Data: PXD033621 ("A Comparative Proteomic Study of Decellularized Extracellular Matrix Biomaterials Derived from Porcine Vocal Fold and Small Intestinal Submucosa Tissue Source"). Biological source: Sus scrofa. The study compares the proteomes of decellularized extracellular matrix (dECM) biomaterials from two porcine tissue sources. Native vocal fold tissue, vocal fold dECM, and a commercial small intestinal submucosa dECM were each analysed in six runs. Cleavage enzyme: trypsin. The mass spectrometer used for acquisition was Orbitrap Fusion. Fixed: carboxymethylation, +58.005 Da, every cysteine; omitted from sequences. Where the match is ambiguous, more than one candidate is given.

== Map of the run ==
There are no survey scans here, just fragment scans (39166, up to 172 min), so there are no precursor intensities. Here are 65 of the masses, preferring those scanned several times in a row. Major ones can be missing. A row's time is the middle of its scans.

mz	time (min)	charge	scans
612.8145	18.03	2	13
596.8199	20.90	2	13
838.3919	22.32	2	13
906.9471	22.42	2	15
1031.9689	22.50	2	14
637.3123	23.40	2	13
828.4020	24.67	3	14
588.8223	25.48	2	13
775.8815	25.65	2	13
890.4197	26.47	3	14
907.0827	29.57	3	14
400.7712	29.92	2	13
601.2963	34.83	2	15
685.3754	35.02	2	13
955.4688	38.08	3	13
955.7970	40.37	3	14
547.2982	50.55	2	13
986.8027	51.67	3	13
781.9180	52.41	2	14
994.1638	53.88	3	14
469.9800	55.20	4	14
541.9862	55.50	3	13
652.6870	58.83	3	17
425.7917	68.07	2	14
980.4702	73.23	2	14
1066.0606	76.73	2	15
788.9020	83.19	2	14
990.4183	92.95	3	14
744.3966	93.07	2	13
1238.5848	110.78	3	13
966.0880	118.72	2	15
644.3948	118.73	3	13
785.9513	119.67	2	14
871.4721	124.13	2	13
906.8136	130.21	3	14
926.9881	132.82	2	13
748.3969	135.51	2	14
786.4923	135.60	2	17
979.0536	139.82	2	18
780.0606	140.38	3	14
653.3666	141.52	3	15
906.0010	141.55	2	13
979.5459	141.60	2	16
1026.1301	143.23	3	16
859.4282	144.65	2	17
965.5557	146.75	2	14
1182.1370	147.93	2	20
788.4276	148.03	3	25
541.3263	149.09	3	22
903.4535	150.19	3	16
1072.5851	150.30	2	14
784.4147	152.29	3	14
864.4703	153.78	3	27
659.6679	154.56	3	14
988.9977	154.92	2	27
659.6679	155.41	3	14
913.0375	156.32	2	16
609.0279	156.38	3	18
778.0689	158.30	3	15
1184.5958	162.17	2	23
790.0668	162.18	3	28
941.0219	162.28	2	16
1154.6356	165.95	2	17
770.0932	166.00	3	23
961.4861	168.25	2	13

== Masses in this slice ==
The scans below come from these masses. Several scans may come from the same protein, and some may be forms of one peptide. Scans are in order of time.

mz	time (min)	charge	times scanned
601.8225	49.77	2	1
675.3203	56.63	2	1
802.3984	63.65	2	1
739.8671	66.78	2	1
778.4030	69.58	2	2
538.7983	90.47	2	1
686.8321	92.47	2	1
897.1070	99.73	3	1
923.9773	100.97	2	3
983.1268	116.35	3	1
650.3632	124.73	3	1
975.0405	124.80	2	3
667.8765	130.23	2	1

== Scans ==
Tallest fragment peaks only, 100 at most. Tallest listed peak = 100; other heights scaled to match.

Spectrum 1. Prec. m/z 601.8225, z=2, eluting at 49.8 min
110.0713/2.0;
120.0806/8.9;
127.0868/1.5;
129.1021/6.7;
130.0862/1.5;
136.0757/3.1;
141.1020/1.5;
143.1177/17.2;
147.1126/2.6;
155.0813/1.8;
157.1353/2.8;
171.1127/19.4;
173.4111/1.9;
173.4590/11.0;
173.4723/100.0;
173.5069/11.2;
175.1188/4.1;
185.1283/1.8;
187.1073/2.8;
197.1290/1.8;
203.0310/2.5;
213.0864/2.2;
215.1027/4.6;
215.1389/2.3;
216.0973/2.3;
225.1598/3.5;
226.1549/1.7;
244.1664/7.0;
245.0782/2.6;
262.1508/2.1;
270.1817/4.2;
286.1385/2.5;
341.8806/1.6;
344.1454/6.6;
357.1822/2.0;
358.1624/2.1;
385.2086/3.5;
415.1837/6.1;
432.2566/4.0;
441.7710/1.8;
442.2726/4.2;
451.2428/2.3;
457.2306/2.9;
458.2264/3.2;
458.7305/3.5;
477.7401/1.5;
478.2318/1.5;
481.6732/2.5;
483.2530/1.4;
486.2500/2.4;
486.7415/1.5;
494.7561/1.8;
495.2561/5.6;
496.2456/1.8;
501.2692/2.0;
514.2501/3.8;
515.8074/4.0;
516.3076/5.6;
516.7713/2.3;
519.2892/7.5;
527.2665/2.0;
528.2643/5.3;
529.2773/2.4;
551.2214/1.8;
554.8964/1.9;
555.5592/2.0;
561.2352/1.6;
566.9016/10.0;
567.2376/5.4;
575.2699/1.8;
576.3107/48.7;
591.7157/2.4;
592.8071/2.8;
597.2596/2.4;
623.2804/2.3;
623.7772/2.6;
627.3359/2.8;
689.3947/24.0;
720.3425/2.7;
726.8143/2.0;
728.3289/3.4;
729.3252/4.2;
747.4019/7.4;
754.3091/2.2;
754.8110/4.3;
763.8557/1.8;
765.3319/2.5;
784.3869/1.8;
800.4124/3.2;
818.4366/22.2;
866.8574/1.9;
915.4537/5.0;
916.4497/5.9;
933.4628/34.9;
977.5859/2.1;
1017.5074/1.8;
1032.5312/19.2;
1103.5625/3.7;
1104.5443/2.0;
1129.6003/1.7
Match: VAVDEIGSGLSR - secure, 99%
Annotated peaks:
- y1, 175.1188
- y2, 262.1508
- y4, 432.2566
- y5, 519.2892
- y6, 576.3107
- y7, 689.3947
- y8, 818.4366
- y9, 933.4628
- y10, 1032.5312
- y10++, 516.7713
- y11, 1103.5625
- b2, 171.1127
- b3, 270.1817
- b4, 385.2086
- b5, 514.2501
- b6, 627.3359
- y9-H2O, 915.4537
- y9-H2O++, 458.2264
- b5-H2O, 496.2456
- a2, 143.1177
- VD-CO internal, 187.1073
- VD internal, 215.1027
- DE internal, 245.0782
- AVD internal, 286.1385
- VDE internal, 344.1454
- DEI internal, 358.1624
- AVDE internal, 415.1837
- VDEI internal, 457.2306
- y9-H2O++ iso1, 458.7305

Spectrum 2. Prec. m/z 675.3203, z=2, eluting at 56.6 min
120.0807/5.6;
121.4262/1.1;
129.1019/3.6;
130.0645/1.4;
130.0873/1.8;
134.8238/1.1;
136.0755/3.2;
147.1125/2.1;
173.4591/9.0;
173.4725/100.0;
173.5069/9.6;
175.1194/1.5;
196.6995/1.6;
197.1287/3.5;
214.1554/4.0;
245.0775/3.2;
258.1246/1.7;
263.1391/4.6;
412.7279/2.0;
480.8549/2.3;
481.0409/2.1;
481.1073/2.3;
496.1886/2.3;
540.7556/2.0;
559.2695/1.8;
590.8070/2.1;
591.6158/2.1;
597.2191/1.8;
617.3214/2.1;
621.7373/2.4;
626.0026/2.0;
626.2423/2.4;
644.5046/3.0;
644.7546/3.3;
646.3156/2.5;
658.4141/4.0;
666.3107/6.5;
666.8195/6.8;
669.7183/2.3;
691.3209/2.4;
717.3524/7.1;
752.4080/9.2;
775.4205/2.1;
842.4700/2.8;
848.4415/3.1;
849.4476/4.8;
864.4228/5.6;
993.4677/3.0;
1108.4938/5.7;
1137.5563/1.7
Match: QIDEFANDIER - secure, 99%
Annotated peaks:
- y1, 175.1194
- y5, 646.3156
- y6, 717.3524
- y7, 864.4228
- y8, 993.4677
- y9, 1108.4938
- a2, 214.1554
- precursor-H2O++, 666.3107
- F immonium, 120.0807

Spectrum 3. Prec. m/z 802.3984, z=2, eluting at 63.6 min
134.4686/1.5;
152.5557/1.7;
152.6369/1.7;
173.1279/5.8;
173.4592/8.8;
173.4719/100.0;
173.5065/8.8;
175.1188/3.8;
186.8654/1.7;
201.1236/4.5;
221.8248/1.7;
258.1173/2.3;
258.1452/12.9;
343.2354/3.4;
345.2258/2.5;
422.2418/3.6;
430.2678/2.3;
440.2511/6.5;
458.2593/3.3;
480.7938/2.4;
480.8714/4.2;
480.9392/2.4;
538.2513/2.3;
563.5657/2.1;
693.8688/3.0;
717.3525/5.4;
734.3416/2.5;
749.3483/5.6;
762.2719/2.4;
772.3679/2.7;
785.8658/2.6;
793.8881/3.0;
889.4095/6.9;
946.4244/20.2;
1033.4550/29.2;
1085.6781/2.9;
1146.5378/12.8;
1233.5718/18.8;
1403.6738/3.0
Match: SLGLSLSGGDQEDAVR - secure, 99%
Annotated peaks:
- y1, 175.1188
- y3, 345.2258
- y6, 717.3525
- y8, 889.4095
- y9, 946.4244
- y10, 1033.4550
- y11, 1146.5378
- y12, 1233.5718
- y14, 1403.6738
- b2, 201.1236
- b3, 258.1452
- b5, 458.2593
- b5-H2O, 440.2511
- a2, 173.1279
- a5, 430.2678
- precursor-NH3++, 793.8881

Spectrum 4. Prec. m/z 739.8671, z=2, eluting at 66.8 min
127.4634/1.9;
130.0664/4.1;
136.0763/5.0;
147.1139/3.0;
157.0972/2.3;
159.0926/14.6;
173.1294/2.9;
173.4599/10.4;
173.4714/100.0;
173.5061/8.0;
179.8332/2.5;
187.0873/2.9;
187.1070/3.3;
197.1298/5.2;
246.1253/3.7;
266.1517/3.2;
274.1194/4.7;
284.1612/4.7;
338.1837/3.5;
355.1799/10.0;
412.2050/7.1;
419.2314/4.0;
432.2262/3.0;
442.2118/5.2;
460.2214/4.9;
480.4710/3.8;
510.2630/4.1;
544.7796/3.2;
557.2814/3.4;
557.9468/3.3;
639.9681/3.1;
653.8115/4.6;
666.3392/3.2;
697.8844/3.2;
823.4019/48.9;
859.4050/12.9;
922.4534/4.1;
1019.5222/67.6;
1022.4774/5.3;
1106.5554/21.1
Match: VSWSPVPSATEYR - secure, 99%
Annotated peaks:
- y2, 338.1837
- y7, 823.4019
- y7++, 412.2050
- y8, 922.4534
- y9, 1019.5222
- y9++, 510.2630
- y10, 1106.5554
- b2, 187.1070
- b4, 460.2214
- b5, 557.2814
- y10-H2O++, 544.7796
- b3-H2O, 355.1799
- b4-H2O, 442.2118
- a4, 432.2262
- PV internal, 197.1298
- SW-CO internal, 246.1253
- SPV-H2O internal, 266.1517
- SW internal, 274.1194
- SPV internal, 284.1612
- Y immonium, 136.0763
- W immonium, 159.0926

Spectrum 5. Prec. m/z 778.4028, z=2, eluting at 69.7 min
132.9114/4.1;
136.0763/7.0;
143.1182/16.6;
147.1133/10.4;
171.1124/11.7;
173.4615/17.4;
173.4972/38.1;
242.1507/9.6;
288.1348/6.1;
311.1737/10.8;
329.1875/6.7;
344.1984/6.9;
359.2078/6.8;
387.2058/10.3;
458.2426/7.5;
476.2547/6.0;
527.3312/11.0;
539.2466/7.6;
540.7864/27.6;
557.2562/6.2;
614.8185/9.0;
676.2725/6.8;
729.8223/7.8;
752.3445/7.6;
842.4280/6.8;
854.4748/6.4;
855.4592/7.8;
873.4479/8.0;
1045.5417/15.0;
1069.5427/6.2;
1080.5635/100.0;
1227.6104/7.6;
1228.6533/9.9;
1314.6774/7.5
Match: GLASFPEQTTITYK - probable, 90%
Annotated peaks:
- y1, 147.1133
- y7, 854.4748
- y9, 1080.5635
- y9++, 540.7864
- y10, 1227.6104
- y11, 1314.6774
- b2, 171.1124
- b3, 242.1507
- b4, 329.1875
- b5, 476.2547
- b4-H2O, 311.1737
- b5-H2O, 458.2426
- b12-H2O, 1228.6533
- a2, 143.1182
- PEQTT internal, 557.2562
- Y immonium, 136.0763

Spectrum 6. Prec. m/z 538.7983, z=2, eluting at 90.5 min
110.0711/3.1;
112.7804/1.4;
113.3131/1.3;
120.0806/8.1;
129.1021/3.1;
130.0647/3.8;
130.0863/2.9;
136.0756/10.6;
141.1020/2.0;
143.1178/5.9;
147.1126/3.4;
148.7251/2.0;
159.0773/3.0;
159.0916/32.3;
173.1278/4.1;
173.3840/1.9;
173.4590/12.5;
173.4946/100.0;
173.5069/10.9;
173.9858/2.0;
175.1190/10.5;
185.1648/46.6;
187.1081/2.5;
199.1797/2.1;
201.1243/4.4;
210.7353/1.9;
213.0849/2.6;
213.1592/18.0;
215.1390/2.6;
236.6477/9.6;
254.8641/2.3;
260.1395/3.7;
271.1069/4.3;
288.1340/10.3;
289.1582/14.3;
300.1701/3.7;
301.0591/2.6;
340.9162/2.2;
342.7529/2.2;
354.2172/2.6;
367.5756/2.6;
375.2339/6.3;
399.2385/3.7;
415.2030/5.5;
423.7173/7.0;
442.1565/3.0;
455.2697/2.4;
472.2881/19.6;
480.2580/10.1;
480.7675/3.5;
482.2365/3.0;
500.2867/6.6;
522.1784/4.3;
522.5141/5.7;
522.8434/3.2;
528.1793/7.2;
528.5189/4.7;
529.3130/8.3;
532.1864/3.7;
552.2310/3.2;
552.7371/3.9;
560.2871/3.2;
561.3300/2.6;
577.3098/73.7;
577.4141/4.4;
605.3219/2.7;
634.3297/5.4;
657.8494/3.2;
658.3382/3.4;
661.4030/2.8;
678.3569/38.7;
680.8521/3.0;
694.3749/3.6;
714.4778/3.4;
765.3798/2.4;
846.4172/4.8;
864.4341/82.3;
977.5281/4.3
Match: VLWTPFGTR - secure, 99%
Annotated peaks:
- y1, 175.1190
- y4, 480.2580
- y5, 577.3098
- y5++, 289.1582
- y6, 678.3569
- y7, 864.4341
- y8, 977.5281
- b2, 213.1592
- b3, 399.2385
- b4, 500.2867
- y5-NH3, 560.2871
- y7-H2O++, 423.7173
- a2, 185.1648
- a4, 472.2881
- GT internal, 159.0773
- WT-CO internal, 260.1395
- WT internal, 288.1340
- LW internal, 300.1701
- F immonium, 120.0806
- W immonium, 159.0916

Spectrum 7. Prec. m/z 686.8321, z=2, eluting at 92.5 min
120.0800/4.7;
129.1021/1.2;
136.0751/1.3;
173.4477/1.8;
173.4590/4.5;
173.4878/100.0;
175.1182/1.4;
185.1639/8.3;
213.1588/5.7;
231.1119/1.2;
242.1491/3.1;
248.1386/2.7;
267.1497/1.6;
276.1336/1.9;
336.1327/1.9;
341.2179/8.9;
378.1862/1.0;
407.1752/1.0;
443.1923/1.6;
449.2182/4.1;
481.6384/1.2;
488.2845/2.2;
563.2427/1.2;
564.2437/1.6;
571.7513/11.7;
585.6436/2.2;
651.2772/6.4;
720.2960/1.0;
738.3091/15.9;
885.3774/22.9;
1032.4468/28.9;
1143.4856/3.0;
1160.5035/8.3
Match: VLQFFSSDICR - secure, 99%
Annotated peaks:
- y1, 175.1182
- y2, 336.1327
- y3, 449.2182
- y4, 564.2437
- y5, 651.2772
- y6, 738.3091
- y7, 885.3774
- y7++, 443.1923
- y8, 1032.4468
- y9, 1160.5035
- b2, 213.1588
- b3, 341.2179
- b4, 488.2845
- y6-H2O, 720.2960
- y9-NH3, 1143.4856
- y9-H2O++, 571.7513
- a2, 185.1639
- LQ internal, 242.1491
- QF-CO internal, 248.1386
- QF internal, 276.1336
- F immonium, 120.0800

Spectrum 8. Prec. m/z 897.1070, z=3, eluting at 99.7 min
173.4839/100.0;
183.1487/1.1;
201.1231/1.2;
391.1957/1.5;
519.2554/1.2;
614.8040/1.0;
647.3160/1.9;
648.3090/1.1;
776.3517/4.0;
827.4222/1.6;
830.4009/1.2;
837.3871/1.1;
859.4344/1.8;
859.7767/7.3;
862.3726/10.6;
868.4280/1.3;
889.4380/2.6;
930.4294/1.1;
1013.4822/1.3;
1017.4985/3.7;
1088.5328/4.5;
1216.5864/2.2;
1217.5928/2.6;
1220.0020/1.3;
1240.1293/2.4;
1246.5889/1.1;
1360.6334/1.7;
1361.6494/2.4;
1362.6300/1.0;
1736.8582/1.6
Match: EITSHFQSTLTDIQAQIEQQSER - probable, 90%
Annotated peaks:
- y3, 391.1957
- y4, 519.2554
- y5, 647.3160
- y6, 776.3517
- y7, 889.4380
- y8, 1017.4985
- y9, 1088.5328
- y10, 1216.5864
- b8, 930.4294
- b12, 1360.6334
- b9-H2O, 1013.4822
- b11-NH3++, 614.8040
- y10 iso1, 1217.5928

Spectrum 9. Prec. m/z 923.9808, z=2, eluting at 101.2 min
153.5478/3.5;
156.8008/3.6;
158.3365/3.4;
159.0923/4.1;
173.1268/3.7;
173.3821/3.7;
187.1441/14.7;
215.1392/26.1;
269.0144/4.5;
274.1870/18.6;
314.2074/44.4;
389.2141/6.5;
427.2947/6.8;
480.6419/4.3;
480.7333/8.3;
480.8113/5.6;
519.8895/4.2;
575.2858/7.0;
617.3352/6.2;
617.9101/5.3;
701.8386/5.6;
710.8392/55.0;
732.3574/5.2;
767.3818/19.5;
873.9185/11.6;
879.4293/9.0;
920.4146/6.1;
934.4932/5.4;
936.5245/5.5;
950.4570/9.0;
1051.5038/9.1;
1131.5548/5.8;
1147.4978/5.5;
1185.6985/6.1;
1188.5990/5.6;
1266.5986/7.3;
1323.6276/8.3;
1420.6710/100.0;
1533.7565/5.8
Match: TLVLPGSQTAFDLDDVR - secure, 99%
Annotated peaks:
- y2, 274.1870
- y3, 389.2141
- y6, 732.3574
- y7, 879.4293
- y8, 950.4570
- y9, 1051.5038
- y11, 1266.5986
- y12, 1323.6276
- y13, 1420.6710
- y13++, 710.8392
- y14, 1533.7565
- y14++, 767.3818
- b2, 215.1392
- b3, 314.2074
- b4, 427.2947
- y13-H2O++, 701.8386
- a2, 187.1441

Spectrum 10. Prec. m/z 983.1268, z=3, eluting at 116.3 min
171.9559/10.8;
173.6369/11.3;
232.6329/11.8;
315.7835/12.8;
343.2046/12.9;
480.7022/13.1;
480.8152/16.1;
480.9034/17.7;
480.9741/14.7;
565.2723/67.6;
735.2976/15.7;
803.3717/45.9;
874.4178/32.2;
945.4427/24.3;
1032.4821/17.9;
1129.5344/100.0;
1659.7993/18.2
Match: SGENCLLYTHLPLDGFPSAAGPEALCR - uncertain, 60%
Annotated peaks:
- y7, 803.3717
- y8, 874.4178
- y9, 945.4427
- y10, 1032.4821
- y11, 1129.5344
- y11++, 565.2723

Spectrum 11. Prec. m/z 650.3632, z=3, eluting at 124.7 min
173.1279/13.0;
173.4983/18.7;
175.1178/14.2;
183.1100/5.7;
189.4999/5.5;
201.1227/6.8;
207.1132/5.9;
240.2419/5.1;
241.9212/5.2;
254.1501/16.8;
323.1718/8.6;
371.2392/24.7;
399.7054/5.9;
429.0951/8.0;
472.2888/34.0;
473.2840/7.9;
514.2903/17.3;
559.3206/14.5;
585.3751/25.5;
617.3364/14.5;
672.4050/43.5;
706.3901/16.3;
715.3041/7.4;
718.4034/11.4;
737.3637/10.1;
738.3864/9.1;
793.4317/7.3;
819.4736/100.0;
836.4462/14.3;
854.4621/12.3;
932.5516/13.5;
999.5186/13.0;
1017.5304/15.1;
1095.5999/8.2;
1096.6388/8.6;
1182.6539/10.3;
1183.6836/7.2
Match: VTALEPGVSYIFSLTPVR - secure, 99%
Annotated peaks:
- y1, 175.1178
- y3, 371.2392
- y4, 472.2888
- y5, 585.3751
- y6, 672.4050
- y7, 819.4736
- y8, 932.5516
- y9, 1095.5999
- y10, 1182.6539
- y13++, 718.4034
- b2, 201.1227
- b5, 514.2903
- b9, 854.4621
- b10, 1017.5304
- b2-H2O, 183.1100
- b3-H2O, 254.1501
- b9-H2O, 836.4462
- b10-H2O, 999.5186
- a2, 173.1279

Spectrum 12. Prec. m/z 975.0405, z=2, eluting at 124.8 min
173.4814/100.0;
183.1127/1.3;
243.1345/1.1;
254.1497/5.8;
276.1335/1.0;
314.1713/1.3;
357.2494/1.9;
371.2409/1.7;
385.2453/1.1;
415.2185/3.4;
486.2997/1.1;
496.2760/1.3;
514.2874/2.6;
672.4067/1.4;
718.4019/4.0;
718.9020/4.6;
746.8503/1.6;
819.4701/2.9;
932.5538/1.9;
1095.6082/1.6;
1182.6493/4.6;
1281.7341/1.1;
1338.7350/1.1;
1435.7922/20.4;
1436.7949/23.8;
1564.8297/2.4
Same neutral mass as scan 11, at another charge and at about the same time. Shared peaks include that scan's b5, y3, y6, y7, y8, y9, y10 and y13++.
Match: VTALEPGVSYIFSLTPVR - secure, 99%
Annotated peaks:
- y3, 371.2409
- y6, 672.4067
- y7, 819.4701
- y8, 932.5538
- y9, 1095.6082
- y10, 1182.6493
- y11, 1281.7341
- y12, 1338.7350
- y13, 1435.7922
- y13++, 718.4019
- y14, 1564.8297
- b4, 385.2453
- b5, 514.2874
- b2-H2O, 183.1127
- b3-H2O, 254.1497
- b5-H2O, 496.2760
- a4, 357.2494
- ALE internal, 314.1713
- TALE internal, 415.2185
- y13++ iso1, 718.9020
- y13 iso1, 1436.7949

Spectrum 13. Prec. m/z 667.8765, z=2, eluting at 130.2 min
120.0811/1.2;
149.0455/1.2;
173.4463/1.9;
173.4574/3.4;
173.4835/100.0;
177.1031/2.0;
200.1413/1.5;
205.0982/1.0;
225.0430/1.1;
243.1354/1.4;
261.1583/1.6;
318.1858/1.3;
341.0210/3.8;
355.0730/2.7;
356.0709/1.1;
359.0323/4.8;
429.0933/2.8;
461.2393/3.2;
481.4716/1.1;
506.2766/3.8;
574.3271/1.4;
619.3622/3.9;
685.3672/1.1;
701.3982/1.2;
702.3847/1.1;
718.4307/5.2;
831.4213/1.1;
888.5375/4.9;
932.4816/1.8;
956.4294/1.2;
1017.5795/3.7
Match: GFLEGLVLPFSR - secure, 99%
Annotated peaks:
- y4, 506.2766
- y5, 619.3622
- y6, 718.4307
- y8, 888.5375
- y9, 1017.5795
- b2, 205.0982
- b3, 318.1858
- y6-NH3, 701.3982
- a2, 177.1031
- F immonium, 120.0811

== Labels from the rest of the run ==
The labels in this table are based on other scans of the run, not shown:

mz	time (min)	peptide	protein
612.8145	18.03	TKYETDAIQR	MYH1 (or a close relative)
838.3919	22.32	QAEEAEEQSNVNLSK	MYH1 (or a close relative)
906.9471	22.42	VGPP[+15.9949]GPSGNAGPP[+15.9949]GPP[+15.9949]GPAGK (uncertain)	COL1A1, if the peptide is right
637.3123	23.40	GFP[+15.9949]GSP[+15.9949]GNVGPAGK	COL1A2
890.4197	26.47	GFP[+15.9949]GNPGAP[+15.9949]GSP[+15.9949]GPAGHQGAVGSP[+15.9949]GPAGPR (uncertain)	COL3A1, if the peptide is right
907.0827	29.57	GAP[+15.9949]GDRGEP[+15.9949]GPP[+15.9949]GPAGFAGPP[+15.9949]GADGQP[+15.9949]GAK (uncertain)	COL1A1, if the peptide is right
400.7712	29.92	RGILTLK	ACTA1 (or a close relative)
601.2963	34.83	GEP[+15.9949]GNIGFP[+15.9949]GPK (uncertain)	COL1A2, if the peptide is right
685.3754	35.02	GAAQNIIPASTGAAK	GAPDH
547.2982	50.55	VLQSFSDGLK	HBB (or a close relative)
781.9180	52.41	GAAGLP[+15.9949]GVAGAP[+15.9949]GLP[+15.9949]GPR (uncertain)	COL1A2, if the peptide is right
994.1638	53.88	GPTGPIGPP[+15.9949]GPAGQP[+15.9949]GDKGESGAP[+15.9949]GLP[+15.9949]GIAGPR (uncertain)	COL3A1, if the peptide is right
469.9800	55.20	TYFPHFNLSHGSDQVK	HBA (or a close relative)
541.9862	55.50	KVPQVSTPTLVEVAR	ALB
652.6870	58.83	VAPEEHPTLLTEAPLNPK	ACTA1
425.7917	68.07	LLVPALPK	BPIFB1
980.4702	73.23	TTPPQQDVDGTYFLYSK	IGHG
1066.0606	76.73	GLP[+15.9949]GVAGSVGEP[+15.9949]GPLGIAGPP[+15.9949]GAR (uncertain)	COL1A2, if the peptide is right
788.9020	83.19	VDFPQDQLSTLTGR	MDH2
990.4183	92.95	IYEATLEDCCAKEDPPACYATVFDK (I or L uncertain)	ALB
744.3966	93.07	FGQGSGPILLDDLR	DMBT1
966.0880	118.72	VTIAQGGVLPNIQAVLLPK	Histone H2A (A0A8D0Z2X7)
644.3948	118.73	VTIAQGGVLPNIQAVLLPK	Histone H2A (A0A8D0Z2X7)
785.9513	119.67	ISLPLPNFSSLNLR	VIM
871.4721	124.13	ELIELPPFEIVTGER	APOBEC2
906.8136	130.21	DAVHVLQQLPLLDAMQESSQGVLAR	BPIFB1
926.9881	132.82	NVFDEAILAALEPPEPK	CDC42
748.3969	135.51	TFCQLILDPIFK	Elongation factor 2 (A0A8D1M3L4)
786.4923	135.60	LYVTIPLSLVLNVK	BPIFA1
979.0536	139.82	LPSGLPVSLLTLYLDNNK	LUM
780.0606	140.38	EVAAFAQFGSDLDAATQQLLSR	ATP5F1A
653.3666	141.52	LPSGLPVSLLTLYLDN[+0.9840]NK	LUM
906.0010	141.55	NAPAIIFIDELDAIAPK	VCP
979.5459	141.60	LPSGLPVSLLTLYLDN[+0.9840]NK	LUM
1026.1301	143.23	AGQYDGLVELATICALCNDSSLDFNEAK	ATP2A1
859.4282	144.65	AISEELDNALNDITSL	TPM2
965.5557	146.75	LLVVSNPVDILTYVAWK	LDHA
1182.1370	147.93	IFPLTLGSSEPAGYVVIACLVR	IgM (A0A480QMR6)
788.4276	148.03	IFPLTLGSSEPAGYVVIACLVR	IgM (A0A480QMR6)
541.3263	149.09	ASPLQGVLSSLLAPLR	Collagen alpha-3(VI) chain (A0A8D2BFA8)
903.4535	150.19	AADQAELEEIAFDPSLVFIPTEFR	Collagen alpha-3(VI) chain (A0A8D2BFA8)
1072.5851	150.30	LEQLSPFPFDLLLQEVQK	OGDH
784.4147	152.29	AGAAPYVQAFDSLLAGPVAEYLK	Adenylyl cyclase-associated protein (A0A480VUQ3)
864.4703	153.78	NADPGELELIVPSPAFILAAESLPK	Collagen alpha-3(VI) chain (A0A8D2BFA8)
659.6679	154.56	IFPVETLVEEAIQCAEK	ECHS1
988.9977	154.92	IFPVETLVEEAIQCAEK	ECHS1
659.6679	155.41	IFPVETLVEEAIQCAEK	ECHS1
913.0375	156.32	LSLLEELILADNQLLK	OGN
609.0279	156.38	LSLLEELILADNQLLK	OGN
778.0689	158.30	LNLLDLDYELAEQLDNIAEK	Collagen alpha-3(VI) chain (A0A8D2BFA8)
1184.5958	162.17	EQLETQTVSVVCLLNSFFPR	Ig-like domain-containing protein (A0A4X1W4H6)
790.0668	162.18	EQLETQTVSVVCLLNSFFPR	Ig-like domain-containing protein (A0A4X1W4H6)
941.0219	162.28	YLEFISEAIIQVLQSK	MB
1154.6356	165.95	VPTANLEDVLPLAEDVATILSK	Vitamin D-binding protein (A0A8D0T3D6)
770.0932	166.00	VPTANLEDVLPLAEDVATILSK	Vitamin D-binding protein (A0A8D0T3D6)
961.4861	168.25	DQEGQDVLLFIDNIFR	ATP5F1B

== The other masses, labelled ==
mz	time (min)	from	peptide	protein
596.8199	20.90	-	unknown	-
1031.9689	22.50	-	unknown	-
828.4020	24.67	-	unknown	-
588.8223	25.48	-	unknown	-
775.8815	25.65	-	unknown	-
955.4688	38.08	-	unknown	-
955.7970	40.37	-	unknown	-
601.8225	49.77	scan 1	VAVDEIGSGLSR	COL7A1
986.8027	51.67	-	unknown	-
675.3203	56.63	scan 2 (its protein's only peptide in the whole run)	QIDEFANDIER	BDH2 (rests on one peptide)
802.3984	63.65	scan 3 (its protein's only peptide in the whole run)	SLGLSLSGGDQEDAVR	NAGK (rests on one peptide)
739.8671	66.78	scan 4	VSWSPVPSATEYR	COL7A1
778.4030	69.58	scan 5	GLASFPEQTTITYK	CD55
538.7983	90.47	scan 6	VLWTPFGTR	CD55
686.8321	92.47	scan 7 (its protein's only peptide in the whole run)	VLQFFSSDICR	Platelet glycoprotein 4 (A0A8D1NIZ4) (rests on one peptide)
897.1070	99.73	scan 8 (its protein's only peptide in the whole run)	EITSHFQSTLTDIQAQIEQQSER	TXLNB (rests on one peptide)
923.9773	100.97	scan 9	TLVLPGSQTAFDLDDVR	COL7A1
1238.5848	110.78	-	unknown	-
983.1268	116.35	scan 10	SGENCLLYTHLPLDGFPSAAGPEALCR (uncertain)	Laminin subunit alpha-5 (A0A480YRQ6), if the peptide is right
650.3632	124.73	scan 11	VTALEPGVSYIFSLTPVR	COL7A1
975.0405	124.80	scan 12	VTALEPGVSYIFSLTPVR	COL7A1
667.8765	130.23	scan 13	GFLEGLVLPFSR	COL7A1

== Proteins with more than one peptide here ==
- Scans 1, 4, 9, 11, 12 and 13: 5 peptides of Collagen alpha-1(VII) chain (COL7A1, A0A8D1EJ20). These scans cover residues 59-70, 526-538, 550-566, 1015-1032 and 2087-2098 of its 2938 residues.
- Scans 5 and 6: 2 peptides of Sushi domain-containing protein (CD55, A0A8D1VVP0). These scans cover residues 55-68 and 733-741 of its 746 residues.